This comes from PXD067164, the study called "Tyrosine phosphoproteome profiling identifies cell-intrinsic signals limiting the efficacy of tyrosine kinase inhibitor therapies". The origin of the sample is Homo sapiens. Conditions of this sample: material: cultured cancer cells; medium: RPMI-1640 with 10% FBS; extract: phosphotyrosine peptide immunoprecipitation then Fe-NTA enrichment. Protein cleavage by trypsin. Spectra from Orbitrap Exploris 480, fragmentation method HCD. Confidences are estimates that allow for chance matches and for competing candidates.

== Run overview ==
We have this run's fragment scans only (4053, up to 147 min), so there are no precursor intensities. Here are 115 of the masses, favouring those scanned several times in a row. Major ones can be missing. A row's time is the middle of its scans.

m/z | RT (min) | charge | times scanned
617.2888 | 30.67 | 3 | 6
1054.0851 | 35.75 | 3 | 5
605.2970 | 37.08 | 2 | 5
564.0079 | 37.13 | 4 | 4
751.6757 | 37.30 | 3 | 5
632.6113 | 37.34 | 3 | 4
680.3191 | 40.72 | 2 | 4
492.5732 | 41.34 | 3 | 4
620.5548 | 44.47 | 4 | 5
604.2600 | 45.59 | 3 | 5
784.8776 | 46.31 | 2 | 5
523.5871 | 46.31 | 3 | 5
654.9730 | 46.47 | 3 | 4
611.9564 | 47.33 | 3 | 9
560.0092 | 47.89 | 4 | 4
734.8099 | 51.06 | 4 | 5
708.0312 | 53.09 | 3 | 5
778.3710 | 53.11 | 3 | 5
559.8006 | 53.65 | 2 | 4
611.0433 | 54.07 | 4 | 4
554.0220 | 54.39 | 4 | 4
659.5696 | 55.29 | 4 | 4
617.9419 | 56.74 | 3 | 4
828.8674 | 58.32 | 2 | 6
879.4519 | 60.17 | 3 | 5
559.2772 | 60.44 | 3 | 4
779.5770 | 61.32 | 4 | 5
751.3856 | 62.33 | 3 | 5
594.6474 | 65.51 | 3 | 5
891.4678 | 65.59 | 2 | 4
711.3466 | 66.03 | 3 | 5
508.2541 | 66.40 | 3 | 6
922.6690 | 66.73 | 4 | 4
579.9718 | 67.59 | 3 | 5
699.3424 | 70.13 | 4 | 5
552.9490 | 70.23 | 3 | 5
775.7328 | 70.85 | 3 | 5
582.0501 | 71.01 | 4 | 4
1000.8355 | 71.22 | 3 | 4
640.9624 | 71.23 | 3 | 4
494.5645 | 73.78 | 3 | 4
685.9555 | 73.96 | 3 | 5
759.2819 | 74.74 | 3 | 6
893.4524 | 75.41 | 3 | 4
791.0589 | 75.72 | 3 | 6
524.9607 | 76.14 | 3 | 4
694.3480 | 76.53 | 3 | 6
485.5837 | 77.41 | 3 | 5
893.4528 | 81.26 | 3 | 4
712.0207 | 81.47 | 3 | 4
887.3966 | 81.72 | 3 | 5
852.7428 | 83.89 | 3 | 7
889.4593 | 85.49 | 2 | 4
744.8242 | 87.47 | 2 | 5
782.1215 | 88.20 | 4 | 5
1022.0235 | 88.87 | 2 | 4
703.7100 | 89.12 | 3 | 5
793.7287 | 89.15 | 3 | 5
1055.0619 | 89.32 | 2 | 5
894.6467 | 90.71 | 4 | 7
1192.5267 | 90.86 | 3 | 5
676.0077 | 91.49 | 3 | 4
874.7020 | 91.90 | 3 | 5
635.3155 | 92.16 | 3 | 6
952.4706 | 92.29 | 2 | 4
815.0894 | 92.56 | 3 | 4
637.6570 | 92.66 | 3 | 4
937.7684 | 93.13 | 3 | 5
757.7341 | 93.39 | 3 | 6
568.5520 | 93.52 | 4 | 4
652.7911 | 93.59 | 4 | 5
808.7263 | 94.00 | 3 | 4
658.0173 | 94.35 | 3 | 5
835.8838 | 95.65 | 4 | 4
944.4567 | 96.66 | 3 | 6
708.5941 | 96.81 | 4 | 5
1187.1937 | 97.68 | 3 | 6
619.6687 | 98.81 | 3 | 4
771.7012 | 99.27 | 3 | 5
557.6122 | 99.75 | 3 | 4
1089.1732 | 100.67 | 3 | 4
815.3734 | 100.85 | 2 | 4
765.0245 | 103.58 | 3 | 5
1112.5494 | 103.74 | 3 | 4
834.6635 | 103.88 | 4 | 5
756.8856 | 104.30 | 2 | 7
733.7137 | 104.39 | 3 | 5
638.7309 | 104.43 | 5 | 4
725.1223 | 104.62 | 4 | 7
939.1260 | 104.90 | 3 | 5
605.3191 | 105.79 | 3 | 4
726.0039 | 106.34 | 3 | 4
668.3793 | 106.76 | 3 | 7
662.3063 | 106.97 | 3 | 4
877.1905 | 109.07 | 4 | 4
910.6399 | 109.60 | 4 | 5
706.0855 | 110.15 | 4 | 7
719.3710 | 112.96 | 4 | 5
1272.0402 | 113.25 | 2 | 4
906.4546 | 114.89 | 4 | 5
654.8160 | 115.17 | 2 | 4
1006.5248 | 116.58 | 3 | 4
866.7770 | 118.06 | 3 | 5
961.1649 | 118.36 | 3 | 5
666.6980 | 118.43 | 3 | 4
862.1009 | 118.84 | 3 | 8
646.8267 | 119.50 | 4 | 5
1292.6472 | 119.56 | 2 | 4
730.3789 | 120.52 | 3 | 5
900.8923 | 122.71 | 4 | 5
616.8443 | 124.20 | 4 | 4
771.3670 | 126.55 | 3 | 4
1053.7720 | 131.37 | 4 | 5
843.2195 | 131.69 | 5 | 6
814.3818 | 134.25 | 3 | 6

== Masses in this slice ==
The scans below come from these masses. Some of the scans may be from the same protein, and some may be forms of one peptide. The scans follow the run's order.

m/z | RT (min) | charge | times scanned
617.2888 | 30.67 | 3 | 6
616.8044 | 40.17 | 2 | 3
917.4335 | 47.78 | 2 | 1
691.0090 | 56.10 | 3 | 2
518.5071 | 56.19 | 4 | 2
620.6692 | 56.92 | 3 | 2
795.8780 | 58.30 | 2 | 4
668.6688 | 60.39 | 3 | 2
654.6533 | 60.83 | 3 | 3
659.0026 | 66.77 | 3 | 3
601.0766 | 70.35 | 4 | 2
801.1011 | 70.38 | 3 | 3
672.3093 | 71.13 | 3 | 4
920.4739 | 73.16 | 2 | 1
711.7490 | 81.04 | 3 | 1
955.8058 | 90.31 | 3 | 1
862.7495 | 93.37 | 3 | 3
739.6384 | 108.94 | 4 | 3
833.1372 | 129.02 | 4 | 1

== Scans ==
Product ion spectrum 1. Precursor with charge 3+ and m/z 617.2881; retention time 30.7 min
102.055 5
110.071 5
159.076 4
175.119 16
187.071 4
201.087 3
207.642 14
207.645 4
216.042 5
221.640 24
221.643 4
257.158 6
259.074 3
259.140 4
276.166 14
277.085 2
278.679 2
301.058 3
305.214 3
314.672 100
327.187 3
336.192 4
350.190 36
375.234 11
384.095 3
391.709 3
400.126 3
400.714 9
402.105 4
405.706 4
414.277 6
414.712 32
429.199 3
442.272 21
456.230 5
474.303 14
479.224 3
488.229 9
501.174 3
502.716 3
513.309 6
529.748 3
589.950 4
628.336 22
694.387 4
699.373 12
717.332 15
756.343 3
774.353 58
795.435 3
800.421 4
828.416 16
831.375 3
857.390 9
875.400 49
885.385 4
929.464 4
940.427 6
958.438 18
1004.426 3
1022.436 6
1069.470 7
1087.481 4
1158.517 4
Possible sequences:
1. (tmtpro)-HADAEM(ox)TGY(ph)VVTR: near certain, 99%
Fragment matches: 175.119 y1; 276.166 y2; 375.234 y3; 474.303 y4; 717.332 y5; 774.353 y6; 875.400 y7; 1022.436 y8; 442.272 b1; 221.640 b1^2+; 513.309 b2; 257.158 b2^2+; 628.336 b3; 314.672 b3^2+; 699.373 b4; 350.190 b4^2+; 828.416 b5; 414.712 b5^2+; 488.229 b6^2+; 259.140 y2-NH3; 756.343 y6-H2O; 857.390 y7-H2O; 429.199 y7-H2O^2+; 958.438 y8-CH4SO; 1004.426 y8-H2O; 502.716 y8-H2O^2+; 1087.481 y9-CH4SO; 1158.517 y10-CH4SO; 405.706 b5-H2O^2+; 479.224 b6-H2O^2+; 529.748 b7-H2O^2+; 414.277 a1; 800.421 a5; 159.076 int TG; 187.071 int AD; 201.087 int AE; 259.074 int EM(ox)-H2O; 277.085 int EM(ox); 301.058 int GY(ph); 384.095 int TGY(ph)-H2O; 400.126 int GY(ph)V; 402.105 int TGY(ph); 501.174 int TGY(ph)V; 102.055 immonium E; 110.071 immonium H; 216.042 immonium Y(ph); 305.214 whole tag

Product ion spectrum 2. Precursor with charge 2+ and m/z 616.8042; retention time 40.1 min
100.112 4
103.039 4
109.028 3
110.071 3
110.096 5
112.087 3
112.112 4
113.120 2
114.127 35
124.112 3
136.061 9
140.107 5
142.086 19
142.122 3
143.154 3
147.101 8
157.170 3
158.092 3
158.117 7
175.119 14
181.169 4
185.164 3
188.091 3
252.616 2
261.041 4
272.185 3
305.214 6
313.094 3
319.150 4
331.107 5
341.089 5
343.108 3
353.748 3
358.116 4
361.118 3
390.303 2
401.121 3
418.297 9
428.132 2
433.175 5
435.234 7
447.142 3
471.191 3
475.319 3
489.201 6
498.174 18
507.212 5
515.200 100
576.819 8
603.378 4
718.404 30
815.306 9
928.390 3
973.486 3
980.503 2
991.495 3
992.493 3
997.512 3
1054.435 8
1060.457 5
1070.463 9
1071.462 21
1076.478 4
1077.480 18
Possible sequences:
1. (tmtpro)-LGQDPY(ph)R: near certain, 98%
Fragment matches: 175.119 y1; 515.200 y3; 815.306 y6; 418.297 b1; 475.319 b2; 603.378 b3; 718.404 b4; 158.092 y1-NH3; 401.121 y2-NH3; 498.174 y3-NH3; 390.303 a1; 112.087 immonium R-NH3; 305.214 whole tag

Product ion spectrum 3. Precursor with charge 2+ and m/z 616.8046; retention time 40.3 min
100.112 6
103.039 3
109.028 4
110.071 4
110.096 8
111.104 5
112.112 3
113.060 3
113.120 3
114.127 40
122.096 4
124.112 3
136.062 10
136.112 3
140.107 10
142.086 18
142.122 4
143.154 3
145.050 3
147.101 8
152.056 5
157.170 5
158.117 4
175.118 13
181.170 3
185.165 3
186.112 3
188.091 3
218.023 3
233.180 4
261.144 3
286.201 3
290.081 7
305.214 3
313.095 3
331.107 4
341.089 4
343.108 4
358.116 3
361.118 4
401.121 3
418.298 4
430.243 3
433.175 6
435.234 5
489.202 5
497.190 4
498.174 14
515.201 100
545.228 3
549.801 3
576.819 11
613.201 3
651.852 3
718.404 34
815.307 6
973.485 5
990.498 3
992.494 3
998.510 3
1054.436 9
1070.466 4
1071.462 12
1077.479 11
The same precursor as scan 2 and at about the same time. The peaks in common include scan 2's b1, b4, y1, y3 and y6.
Possible sequences:
1. (tmtpro)-LGQDPY(ph)R: very likely, 90%
Fragment matches: 175.118 y1; 515.201 y3; 815.307 y6; 418.298 b1; 718.404 b4; 401.121 y2-NH3; 497.190 y3-H2O; 498.174 y3-NH3; 613.201 y4-NH3; 305.214 whole tag

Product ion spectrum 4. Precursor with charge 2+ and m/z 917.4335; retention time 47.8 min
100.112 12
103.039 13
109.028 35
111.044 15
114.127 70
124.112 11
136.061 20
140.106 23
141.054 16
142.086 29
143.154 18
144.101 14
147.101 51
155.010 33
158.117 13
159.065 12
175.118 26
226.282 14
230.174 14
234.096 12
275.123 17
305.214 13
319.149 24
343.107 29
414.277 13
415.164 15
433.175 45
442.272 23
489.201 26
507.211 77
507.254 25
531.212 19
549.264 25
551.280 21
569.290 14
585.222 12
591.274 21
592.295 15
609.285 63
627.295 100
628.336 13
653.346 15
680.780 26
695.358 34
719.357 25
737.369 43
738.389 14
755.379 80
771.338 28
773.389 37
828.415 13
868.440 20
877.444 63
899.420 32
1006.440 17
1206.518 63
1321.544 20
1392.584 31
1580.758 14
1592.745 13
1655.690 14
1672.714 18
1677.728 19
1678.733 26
Relative to scan 1, this peptide measures about 15.99 Da lighter. Shared peaks include scan 1's b1, b3, b5 and y1. Shifted by that mass: that scan's y8 to 1006.440.
Possible sequences:
1. (tmtpro)-HADAEMTGY(ph)VVTR: near certain, 99%
Fragment matches: 175.118 y1; 1006.440 y8; 1206.518 y10; 1321.544 y11; 1392.584 y12; 442.272 b1; 628.336 b3; 828.415 b5; 680.780 b9^2+; 414.277 a1; 868.440 precursor-H3PO4^2+; 305.214 whole tag

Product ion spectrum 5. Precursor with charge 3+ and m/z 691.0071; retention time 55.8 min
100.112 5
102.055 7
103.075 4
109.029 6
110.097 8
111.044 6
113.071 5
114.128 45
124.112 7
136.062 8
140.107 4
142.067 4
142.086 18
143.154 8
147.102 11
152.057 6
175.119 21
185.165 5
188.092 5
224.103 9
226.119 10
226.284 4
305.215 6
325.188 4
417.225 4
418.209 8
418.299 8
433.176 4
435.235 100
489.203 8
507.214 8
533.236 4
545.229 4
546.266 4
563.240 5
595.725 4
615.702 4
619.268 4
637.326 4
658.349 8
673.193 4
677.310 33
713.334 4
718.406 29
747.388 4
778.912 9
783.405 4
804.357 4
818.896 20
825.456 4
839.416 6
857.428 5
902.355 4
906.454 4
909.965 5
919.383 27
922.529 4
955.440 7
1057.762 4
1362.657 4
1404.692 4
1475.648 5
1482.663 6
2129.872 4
Compared with scan 3, the neutral mass is about 838.40 Da heavier. Recurring here: that scan's b1, b4 and y1.
Possible sequences:
1. (tmtpro)-LGQDPY(ph)RLGHDPYR: very likely, 90%
Fragment matches: 175.119 y1; 435.235 y3; 857.428 y7; 677.310 y10^2+; 418.299 b1; 718.406 b4; 818.896 b11^2+; 417.225 y3-H2O; 418.209 y3-NH3; 533.236 y4-NH3; 839.416 y7-H2O; 658.349 precursor-H3PO4^3+; 804.357 int PY(ph)RLGH; 305.215 whole tag

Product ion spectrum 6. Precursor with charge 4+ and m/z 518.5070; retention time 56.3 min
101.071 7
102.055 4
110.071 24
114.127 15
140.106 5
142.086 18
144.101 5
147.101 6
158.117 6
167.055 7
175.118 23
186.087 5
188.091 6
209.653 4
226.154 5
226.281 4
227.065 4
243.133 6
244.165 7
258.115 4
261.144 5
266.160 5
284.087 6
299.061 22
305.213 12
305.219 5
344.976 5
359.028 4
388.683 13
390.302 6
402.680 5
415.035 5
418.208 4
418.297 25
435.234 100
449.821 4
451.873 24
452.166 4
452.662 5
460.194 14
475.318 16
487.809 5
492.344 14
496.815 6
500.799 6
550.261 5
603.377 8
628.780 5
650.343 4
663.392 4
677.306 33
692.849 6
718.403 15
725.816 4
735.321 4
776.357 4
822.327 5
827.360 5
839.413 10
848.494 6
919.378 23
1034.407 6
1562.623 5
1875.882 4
The same neutral mass as scan 5, at another charge. Recurring here: that scan's b1, b4, y1, y3 and y10^2+.
Possible sequences:
1. (tmtpro)-LGQDPY(ph)RLGHDPYR: near certain, 99%
Fragment matches: 175.118 y1; 435.234 y3; 550.261 y4; 628.780 y9^2+; 677.306 y10^2+; 451.873 y10^3+; 827.360 y13^2+; 418.297 b1; 475.318 b2; 603.377 b3; 718.403 b4; 692.849 b9^2+; 418.208 y3-NH3; 839.413 y7-H2O; 725.816 y11-H2O^2+; 390.302 a1; 186.087 int GQ; 101.071 immonium Q; 110.071 immonium H; 305.213 whole tag

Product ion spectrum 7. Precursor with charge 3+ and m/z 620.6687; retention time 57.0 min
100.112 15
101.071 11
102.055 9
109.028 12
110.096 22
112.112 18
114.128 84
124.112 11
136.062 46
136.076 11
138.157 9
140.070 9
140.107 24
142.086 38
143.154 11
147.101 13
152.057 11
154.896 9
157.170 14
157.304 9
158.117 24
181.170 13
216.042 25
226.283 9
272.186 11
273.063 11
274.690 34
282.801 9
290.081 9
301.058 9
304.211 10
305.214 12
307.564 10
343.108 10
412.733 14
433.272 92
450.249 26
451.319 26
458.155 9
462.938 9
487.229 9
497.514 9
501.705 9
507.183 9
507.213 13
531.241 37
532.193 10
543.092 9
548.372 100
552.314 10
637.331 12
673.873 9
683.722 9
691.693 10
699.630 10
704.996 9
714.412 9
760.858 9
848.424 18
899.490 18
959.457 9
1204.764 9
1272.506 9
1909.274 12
Possible sequences:
1. (tmtpro)-QPPSQGLGY(ph)PK(tmtpro): near certain, 99%
Fragment matches: 451.319 y1; 548.372 y2; 274.690 y2^2+; 848.424 y4; 433.272 b1; 714.412 b4; 899.490 b6; 101.071 immonium Q; 136.076 immonium Y; 216.042 immonium Y(ph); 305.214 whole tag

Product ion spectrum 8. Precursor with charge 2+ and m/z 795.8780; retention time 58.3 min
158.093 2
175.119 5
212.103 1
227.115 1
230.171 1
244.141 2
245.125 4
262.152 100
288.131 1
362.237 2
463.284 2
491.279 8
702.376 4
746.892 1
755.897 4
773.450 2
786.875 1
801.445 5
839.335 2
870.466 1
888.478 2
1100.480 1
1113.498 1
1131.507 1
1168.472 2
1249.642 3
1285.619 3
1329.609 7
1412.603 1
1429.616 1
Possible sequences: no peptide assigned

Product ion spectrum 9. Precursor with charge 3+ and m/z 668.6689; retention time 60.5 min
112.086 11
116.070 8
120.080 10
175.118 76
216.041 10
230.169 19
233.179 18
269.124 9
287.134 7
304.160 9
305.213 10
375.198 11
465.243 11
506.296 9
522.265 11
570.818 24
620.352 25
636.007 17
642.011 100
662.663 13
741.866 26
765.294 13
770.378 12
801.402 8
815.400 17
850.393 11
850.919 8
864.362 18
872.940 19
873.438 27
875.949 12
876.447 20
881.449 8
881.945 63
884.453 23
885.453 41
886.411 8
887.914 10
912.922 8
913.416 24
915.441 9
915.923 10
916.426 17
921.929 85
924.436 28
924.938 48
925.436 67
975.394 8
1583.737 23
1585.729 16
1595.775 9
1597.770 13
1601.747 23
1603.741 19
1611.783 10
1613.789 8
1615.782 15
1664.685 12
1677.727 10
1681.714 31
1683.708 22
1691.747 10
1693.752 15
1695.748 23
Possible sequences:
1. (tmtpro)-C(cam)NK(tmtpro)EVY(ph)FAER: near certain, 99%
Fragment matches: 175.118 y1; 304.160 y2; 375.198 y3; 522.265 y4; 765.294 y5; 864.362 y6; 770.378 y9^2+; 465.243 b1; 506.296 b3^2+; 570.818 b4^2+; 620.352 b5^2+; 741.866 b6^2+; 815.400 b7^2+; 850.919 b8^2+; 915.441 b9^2+; 287.134 y2-NH3; 975.394 y7-H2O; 1611.783 b7-H2O; 636.007 precursor-H3PO4^3+; 662.663 precursor-H2O^3+; 112.086 immonium R-NH3; 120.080 immonium F; 216.041 immonium Y(ph); 305.213 whole tag

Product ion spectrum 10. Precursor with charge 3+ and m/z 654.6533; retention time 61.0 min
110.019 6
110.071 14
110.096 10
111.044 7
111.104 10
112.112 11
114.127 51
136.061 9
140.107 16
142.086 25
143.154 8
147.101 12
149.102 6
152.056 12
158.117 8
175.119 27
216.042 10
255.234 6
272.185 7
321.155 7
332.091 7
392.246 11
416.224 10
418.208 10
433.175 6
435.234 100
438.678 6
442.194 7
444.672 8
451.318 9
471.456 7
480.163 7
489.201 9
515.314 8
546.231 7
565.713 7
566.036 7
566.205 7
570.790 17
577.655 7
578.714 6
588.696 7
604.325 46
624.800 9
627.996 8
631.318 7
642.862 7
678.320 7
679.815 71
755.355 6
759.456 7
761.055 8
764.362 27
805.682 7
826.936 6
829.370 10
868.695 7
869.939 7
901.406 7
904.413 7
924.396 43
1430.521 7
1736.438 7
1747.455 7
Possible sequences:
1. (tmtpro)-SPDPY(ph)RLAQDPYR: very likely, 90%
Fragment matches: 175.119 y1; 435.234 y3; 678.320 y5; 679.815 y10^2+; 392.246 b1; 604.325 b3; 764.362 b10^2+; 321.155 y2-NH3; 418.208 y3-NH3; 755.355 b10-H2O^2+; 216.042 immonium Y(ph)

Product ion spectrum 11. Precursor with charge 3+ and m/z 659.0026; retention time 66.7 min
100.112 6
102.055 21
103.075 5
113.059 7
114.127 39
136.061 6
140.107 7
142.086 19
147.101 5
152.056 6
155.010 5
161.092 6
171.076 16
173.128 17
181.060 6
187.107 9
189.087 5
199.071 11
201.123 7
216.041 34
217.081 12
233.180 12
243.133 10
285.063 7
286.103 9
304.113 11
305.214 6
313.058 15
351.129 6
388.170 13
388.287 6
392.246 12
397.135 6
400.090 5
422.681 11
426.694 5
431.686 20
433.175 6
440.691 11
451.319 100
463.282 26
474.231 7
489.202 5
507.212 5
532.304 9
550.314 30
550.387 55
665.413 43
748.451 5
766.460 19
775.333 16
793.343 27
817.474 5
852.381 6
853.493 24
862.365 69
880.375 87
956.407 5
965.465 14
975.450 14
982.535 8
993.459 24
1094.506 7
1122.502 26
Possible sequences:
1. (tmtpro)-SASY(ph)SLESTDVK(tmtpro): near certain, 99%
Fragment matches: 451.319 y1; 550.387 y2; 665.413 y3; 766.460 y4; 853.493 y5; 982.535 y6; 392.246 b1; 463.282 b2; 550.314 b3; 793.343 b4; 880.375 b5; 993.459 b6; 1122.502 b7; 748.451 y4-H2O; 532.304 b3-H2O; 775.333 b4-H2O; 862.365 b5-H2O; 975.450 b6-H2O; 852.381 a5; 965.465 a6; 1094.506 a7; 161.092 int ST-CO; 171.076 int ST-H2O; 173.128 int SL-CO; 189.087 int ST; 199.071 int ES-H2O; 201.123 int SL; 217.081 int ES; 243.133 int LE; 286.103 int STD-H2O; 304.113 int STD; 102.055 immonium E; 216.041 immonium Y(ph); 305.214 whole tag

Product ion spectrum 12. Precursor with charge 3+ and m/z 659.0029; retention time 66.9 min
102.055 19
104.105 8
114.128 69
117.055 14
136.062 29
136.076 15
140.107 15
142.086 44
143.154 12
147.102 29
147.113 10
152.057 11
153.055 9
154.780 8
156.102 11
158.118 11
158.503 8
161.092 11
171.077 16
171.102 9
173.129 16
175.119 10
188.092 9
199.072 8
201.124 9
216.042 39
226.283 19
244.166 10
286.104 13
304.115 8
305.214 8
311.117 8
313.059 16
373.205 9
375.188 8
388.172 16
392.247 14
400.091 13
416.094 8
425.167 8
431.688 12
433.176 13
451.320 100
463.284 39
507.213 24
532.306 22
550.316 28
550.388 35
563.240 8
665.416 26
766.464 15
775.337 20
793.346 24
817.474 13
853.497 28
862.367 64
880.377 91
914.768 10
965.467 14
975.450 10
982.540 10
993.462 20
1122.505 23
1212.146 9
Same precursor as scan 11 and at about the same time. Recurring here: scan 11's b6, b7, y1, y2, y3, y4, y5 and y6.
Possible sequences:
1. (tmtpro)-SASY(ph)SLESTDVK(tmtpro): near certain, 99%
Fragment matches: 451.320 y1; 550.388 y2; 665.416 y3; 766.464 y4; 853.497 y5; 982.540 y6; 392.247 b1; 463.284 b2; 550.316 b3; 793.346 b4; 880.377 b5; 993.462 b6; 1122.505 b7; 532.306 b3-H2O; 775.337 b4-H2O; 862.367 b5-H2O; 975.450 b6-H2O; 965.467 a6; 173.129 int SL-CO; 201.124 int SL; 286.104 int STD-H2O; 304.115 int STD; 102.055 immonium E; 136.076 immonium Y; 216.042 immonium Y(ph); 305.214 whole tag

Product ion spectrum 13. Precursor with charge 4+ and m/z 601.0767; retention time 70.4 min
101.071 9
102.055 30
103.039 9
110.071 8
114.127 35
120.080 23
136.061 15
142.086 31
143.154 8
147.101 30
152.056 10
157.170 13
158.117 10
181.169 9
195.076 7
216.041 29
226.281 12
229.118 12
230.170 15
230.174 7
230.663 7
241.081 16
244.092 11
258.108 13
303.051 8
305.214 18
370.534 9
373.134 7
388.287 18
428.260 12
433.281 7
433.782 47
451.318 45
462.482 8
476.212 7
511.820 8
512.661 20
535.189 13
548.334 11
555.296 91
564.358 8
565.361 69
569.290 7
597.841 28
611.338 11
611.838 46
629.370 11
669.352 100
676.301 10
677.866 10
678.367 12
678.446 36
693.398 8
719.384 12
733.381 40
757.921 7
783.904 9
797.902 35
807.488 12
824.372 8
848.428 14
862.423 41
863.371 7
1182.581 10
Possible sequences:
1. (tmtpro)-EK(tmtpro)Y(ph)IDQEELNK(tmtpro): very likely, 95%
Fragment matches: 451.318 y1; 565.361 y2; 678.446 y3; 807.488 y4; 433.782 b2^2+; 555.296 b3^2+; 611.838 b4^2+; 669.352 b5^2+; 733.381 b6^2+; 797.902 b7^2+; 862.423 b8^2+; 548.334 y2-NH3; 229.118 int ID; 244.092 int DQ; 258.108 int QE; 373.134 int DQE; 101.071 immonium Q; 102.055 immonium E; 216.041 immonium Y(ph); 305.214 whole tag

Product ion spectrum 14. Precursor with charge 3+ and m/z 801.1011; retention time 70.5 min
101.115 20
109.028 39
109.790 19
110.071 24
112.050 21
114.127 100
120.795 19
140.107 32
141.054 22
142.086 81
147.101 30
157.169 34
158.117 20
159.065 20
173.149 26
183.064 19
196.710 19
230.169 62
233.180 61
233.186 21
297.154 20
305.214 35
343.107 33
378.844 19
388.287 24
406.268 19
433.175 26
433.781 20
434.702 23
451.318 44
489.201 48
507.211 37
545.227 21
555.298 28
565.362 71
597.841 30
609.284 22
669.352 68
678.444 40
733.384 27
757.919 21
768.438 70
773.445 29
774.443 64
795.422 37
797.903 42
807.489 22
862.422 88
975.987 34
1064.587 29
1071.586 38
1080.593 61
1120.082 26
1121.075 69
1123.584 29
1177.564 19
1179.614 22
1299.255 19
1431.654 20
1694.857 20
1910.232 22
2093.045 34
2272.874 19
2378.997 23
Same neutral mass as scan 13, at another charge and at about the same time. The peaks in common include that scan's b5^2+, b6^2+, b7^2+, b8^2+, y1, y2, y3 and y4.
Possible sequences:
1. (tmtpro)-EK(tmtpro)Y(ph)IDQEELNK(tmtpro): near certain, 99%
Fragment matches: 451.318 y1; 565.362 y2; 678.444 y3; 807.489 y4; 1064.587 y6; 1179.614 y7; 433.781 b2^2+; 555.298 b3^2+; 669.352 b5^2+; 733.384 b6^2+; 797.903 b7^2+; 862.422 b8^2+; 975.987 b10^2+; 768.438 precursor-H3PO4^3+; 795.422 precursor-NH3^3+; 305.214 whole tag

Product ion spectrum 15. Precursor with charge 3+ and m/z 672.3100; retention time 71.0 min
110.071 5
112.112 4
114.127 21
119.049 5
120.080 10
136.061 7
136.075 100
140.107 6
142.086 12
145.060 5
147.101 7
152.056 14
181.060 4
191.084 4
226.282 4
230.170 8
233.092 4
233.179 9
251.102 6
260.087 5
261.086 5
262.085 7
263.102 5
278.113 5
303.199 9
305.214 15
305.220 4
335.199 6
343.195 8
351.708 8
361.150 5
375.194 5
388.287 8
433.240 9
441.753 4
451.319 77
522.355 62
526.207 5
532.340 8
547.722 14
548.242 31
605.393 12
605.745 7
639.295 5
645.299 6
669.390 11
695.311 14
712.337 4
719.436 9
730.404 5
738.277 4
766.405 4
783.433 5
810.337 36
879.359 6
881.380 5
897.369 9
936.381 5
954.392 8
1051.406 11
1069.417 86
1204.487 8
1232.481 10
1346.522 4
Possible sequences:
1. (tmtpro)-Y(ph)FDSGDYNM(ox)AK(tmtpro): near certain, 99%
Fragment matches: 451.319 y1; 522.355 y2; 669.390 y3; 335.199 y3^2+; 783.433 y4; 548.242 b1; 695.311 b2; 810.337 b3; 897.369 b4; 954.392 b5; 1069.417 b6; 1232.481 b7; 1346.522 b8; 605.393 y3-CH4SO; 303.199 y3-CH4SO^2+; 719.436 y4-CH4SO; 766.405 y4-NH3; 879.359 b4-H2O; 936.381 b5-H2O; 1051.406 b6-H2O; 1204.487 a7; 145.060 int SG; 260.087 int DSG; 262.085 int NM(ox); 263.102 int FD; 278.113 int YN; 120.080 immonium F; 136.075 immonium Y; 305.214 whole tag

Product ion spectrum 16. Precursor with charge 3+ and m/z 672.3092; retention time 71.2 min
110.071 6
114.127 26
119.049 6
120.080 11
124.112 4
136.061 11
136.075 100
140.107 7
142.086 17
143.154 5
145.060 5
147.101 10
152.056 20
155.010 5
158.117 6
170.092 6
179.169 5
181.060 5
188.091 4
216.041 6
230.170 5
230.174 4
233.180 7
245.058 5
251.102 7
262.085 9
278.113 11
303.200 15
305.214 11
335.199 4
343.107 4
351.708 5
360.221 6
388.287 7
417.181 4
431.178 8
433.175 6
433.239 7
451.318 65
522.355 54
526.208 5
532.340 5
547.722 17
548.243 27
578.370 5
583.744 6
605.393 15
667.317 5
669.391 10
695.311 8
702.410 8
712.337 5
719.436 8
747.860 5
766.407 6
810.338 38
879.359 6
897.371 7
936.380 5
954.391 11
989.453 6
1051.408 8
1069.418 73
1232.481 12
The same precursor as scan 15 and at about the same time. Recurring here: that scan's b4, b5, b6, b7, y1, y2, y3 and y3^2+.
Possible sequences:
1. (tmtpro)-Y(ph)FDSGDYNM(ox)AK(tmtpro): near certain, 99%
Fragment matches: 451.318 y1; 522.355 y2; 669.391 y3; 335.199 y3^2+; 548.243 b1; 695.311 b2; 810.338 b3; 897.371 b4; 954.391 b5; 1069.418 b6; 1232.481 b7; 605.393 y3-CH4SO; 303.200 y3-CH4SO^2+; 719.436 y4-CH4SO; 766.407 y4-NH3; 879.359 b4-H2O; 936.380 b5-H2O; 1051.408 b6-H2O; 667.317 a2; 145.060 int SG; 262.085 int NM(ox); 278.113 int YN; 120.080 immonium F; 136.075 immonium Y; 216.041 immonium Y(ph); 305.214 whole tag

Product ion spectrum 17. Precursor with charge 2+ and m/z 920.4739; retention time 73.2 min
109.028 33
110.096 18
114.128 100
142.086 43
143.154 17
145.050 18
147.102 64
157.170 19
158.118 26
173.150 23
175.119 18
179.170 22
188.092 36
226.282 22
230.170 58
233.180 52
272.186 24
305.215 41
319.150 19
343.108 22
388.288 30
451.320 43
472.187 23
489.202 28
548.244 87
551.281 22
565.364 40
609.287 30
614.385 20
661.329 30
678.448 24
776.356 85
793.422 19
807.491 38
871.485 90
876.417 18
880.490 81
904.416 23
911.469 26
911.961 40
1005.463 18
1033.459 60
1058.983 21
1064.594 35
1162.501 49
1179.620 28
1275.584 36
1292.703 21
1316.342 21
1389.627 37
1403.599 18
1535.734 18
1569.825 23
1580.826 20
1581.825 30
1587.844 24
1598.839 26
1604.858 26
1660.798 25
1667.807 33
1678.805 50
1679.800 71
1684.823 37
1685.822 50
Relative to scan 13, the neutral mass is about 561.34 Da lighter. Shared peaks include that scan's y1, y2, y3 and y4.
Possible sequences:
1. (tmtpro)-Y(ph)IDQEELNK(tmtpro): near certain, 99%
Fragment matches: 451.320 y1; 565.364 y2; 678.448 y3; 807.491 y4; 1064.594 y6; 1179.620 y7; 1292.703 y8; 548.244 b1; 661.329 b2; 776.356 b3; 904.416 b4; 1033.459 b5; 1162.501 b6; 1275.584 b7; 1389.627 b8; 876.417 a4; 1005.463 a5; 871.485 precursor-H3PO4^2+; 911.469 precursor-H2O^2+; 911.961 precursor-NH3^2+; 305.215 whole tag

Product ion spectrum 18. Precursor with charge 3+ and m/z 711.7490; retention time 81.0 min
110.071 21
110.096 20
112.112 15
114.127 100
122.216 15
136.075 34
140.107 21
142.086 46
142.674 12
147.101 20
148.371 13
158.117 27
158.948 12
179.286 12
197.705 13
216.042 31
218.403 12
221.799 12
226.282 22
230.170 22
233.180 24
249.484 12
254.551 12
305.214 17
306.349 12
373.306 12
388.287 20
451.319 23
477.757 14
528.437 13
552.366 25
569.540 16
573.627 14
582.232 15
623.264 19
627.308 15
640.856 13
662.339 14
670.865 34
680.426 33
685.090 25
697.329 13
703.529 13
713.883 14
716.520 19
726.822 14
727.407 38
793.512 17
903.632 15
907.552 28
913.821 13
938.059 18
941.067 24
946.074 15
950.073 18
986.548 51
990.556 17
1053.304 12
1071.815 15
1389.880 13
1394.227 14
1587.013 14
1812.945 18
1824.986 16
Possible sequences:
1. (tmtpro)-Y(ph)K(tmtpro)FVNIQTK(tmtpro): near certain, 99%
Fragment matches: 451.319 y1; 552.366 y2; 680.426 y3; 793.512 y4; 907.552 y5; 670.865 b5^2+; 727.407 b6^2+; 136.075 immonium Y; 216.042 immonium Y(ph); 305.214 whole tag

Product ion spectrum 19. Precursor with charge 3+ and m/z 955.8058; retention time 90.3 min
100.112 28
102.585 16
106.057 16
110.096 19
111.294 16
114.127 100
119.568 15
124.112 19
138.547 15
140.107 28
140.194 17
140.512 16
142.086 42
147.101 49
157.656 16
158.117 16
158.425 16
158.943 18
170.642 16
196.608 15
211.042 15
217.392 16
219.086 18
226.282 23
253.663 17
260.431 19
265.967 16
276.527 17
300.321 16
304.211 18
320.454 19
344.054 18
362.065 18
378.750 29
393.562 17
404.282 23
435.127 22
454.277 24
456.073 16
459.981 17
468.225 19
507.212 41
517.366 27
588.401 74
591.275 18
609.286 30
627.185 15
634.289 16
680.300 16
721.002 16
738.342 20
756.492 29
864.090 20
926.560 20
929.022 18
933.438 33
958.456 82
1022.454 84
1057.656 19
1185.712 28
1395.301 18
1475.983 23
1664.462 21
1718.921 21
Possible sequences:
1. (tmtpro)-VLAPASTLQSSY(ph)QIPTENSM(ox)TAR: very likely, 85%
2. another sequence or form: long shot, 15%
Fragment matches: 1022.454 y9; 404.282 b1; 517.366 b2; 588.401 b3; 756.492 b5; 1057.656 b8; 1185.712 b9; 958.456 y9-CH4SO; 926.560 b7-H2O

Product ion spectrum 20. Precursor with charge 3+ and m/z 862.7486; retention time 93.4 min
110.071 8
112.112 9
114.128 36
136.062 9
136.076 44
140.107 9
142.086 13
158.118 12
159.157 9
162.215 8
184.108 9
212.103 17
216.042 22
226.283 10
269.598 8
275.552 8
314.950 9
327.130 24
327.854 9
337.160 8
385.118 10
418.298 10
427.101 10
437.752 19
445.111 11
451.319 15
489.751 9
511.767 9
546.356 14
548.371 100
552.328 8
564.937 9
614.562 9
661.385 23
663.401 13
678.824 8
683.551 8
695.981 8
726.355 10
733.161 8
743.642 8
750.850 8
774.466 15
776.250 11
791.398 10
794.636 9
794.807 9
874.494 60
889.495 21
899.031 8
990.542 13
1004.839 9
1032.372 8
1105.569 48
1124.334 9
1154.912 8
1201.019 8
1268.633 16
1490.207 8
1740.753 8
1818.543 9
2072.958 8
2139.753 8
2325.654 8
Possible sequences:
1. (tmtpro)-LQDLDTDYGSGY(ph)PNDPK(tmtpro): likely, 65%
2. (tmtpro)-LQDLDTDYGS(ph)GYPNDPK(tmtpro): long shot, 30%
Fragment matches, taking the likeliest candidate: 451.319 y1; 548.371 y2; 663.401 y3; 874.494 y5; 437.752 y5^2+; 418.298 b1; 546.356 b2; 661.385 b3; 774.466 b4; 889.495 b5; 990.542 b6; 1105.569 b7; 1268.633 b8; 184.108 int PN-CO; 212.103 int PN; 327.130 int PND; 445.111 int GSGY(ph); 136.076 immonium Y; 216.042 immonium Y(ph)

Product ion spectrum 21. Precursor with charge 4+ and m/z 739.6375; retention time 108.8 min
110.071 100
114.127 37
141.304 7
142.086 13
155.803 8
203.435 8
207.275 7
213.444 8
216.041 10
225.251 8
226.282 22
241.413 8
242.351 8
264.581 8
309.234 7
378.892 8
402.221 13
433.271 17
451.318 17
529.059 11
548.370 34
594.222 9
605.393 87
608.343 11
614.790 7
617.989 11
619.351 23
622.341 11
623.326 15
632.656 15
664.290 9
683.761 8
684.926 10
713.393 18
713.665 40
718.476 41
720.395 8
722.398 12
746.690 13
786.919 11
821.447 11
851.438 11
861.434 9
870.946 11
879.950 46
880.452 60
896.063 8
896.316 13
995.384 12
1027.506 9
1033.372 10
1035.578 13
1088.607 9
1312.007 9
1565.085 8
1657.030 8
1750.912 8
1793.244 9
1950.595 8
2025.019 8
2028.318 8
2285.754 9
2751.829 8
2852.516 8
Possible sequences:
1. (tmtpro)-QWTTITAHSLEEGHY(ph)VIGPK(tmtpro): near certain, 99%
Fragment matches: 451.318 y1; 548.370 y2; 605.393 y3; 718.476 y4; 433.271 b1; 619.351 b2; 720.395 b3; 821.447 b4; 1035.578 b6; 622.341 b8^2+; 722.398 b10^2+; 786.919 b11^2+; 851.438 b12^2+; 879.950 b13^2+; 632.656 b14^3+; 713.665 b15^3+; 746.690 b16^3+; 1088.607 b7-H2O; 713.393 b10-H2O^2+; 870.946 b13-H2O^2+; 110.071 immonium H; 216.041 immonium Y(ph); 880.452 b13^2+ isotope

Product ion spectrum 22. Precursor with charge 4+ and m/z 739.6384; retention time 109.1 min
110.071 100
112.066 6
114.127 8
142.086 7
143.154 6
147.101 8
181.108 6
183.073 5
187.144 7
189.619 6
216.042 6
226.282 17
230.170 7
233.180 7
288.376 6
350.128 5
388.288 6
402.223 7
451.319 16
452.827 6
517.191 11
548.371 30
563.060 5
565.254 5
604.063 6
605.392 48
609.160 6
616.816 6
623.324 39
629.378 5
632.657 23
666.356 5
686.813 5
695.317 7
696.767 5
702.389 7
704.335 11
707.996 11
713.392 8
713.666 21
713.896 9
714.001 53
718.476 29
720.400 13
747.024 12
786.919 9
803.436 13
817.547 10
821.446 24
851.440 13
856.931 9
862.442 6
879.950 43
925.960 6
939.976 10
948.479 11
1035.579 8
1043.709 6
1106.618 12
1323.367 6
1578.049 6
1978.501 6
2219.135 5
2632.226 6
Same precursor as scan 21 and at about the same time. The peaks in common include that scan's b12^2+, b13^2+, b14^3+, b15^3+, y1, y2, y3 and y4.
Possible sequences:
1. (tmtpro)-QWTTITAHSLEEGHY(ph)VIGPK(tmtpro): near certain, 99%
Fragment matches: 451.319 y1; 548.371 y2; 605.392 y3; 718.476 y4; 817.547 y5; 856.931 y12^2+; 720.400 b3; 821.446 b4; 1035.579 b6; 1106.618 b7; 786.919 b11^2+; 851.440 b12^2+; 879.950 b13^2+; 948.479 b14^2+; 632.657 b14^3+; 713.666 b15^3+; 702.389 b3-H2O; 803.436 b4-H2O; 713.392 b10-H2O^2+; 110.071 immonium H; 216.042 immonium Y(ph); 713.896 b10-H2O^2+ isotope; 714.001 b15^3+ isotope

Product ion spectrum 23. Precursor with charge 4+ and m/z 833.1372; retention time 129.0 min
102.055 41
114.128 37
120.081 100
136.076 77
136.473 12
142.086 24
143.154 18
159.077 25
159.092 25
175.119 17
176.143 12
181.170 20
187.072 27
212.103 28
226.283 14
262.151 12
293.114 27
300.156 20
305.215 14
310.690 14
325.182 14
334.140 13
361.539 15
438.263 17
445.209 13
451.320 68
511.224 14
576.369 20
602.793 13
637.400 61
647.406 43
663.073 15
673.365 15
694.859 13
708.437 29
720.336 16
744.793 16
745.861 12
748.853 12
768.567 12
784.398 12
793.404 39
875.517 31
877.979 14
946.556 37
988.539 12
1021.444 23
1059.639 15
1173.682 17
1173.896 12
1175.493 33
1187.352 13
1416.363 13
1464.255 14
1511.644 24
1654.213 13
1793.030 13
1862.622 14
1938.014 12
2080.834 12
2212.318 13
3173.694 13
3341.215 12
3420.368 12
Possible sequences:
1. (tmtpro)-SLAALDALNTDDENDEEEY(ph)EAWK(tmtpro): very likely, 90%
Fragment matches: 451.320 y1; 637.400 y2; 708.437 y3; 576.369 b3; 647.406 b4; 875.517 b6; 946.556 b7; 1059.639 b8; 1173.682 b9; 310.690 y2-NH3^2+; 300.156 int ALD; 102.055 immonium E; 136.076 immonium Y; 159.092 immonium W; 305.215 whole tag

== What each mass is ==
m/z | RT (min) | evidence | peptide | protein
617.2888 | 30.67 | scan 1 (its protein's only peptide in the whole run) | (tmtpro)-HADAEM(ox)TGY(ph)VVTR | MAPK13 (rests on one peptide)
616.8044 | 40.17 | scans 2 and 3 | (tmtpro)-LGQDPY(ph)R | SON
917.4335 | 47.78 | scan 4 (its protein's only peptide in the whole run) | (tmtpro)-HADAEMTGY(ph)VVTR | MAPK13 (rests on one peptide)
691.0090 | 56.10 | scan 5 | (tmtpro)-LGQDPY(ph)RLGHDPYR | SON
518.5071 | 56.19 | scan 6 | (tmtpro)-LGQDPY(ph)RLGHDPYR | SON
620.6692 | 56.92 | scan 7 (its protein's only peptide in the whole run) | (tmtpro)-QPPSQGLGY(ph)PK(tmtpro) | PRRC2A (rests on one peptide)
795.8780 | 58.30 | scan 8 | unknown | -
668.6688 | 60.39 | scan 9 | (tmtpro)-C(cam)NK(tmtpro)EVY(ph)FAER | CRIP1
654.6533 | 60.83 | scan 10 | (tmtpro)-SPDPY(ph)RLAQDPYR | SON
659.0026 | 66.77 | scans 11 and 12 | (tmtpro)-SASY(ph)SLESTDVK(tmtpro) | GAREM1
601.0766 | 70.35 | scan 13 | (tmtpro)-EK(tmtpro)Y(ph)IDQEELNK(tmtpro) | HSP90AA1 (or a close relative)
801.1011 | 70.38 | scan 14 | (tmtpro)-EK(tmtpro)Y(ph)IDQEELNK(tmtpro) | HSP90AA1 (or a close relative)
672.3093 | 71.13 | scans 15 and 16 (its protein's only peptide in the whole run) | (tmtpro)-Y(ph)FDSGDYNM(ox)AK(tmtpro) | ARPP19 (or a close relative) (rests on one peptide)
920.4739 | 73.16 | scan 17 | (tmtpro)-Y(ph)IDQEELNK(tmtpro) | HSP90AA1 (or a close relative)
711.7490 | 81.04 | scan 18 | (tmtpro)-Y(ph)K(tmtpro)FVNIQTK(tmtpro) | GAREM1
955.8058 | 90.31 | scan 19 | (tmtpro)-VLAPASTLQSSY(ph)QIPTENSM(ox)TAR | DSG2
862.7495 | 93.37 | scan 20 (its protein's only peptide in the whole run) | (tmtpro)-LQDLDTDYGSGY(ph)PNDPK(tmtpro) (site uncertain) | RNASEH2A (rests on one peptide)
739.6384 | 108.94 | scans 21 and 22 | (tmtpro)-QWTTITAHSLEEGHY(ph)VIGPK(tmtpro) | GAREM1
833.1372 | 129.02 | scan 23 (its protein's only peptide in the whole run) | (tmtpro)-SLAALDALNTDDENDEEEY(ph)EAWK(tmtpro) | MFAP1 (rests on one peptide)

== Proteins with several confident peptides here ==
- Scans 2, 3, 5, 6 and 10: 3 peptides of Protein SON (SON, P18583). These scans cover residues 910-922 and 944-957 of its 2426 residues.
- Scans 11, 12, 18, 21 and 22: 3 peptides of GRB2-associated and regulator of MAPK protein 1 (GAREM1, Q9H706). These scans cover residues 60-79, 271-279 and 698-709 of its 876 residues.
- Scans 13, 14 and 17: 2 peptides of Heat shock protein HSP 90-alpha (HSP90AA1, P07900). These scans cover residues 282-292 of its 732 residues. Each could also come from a close relative.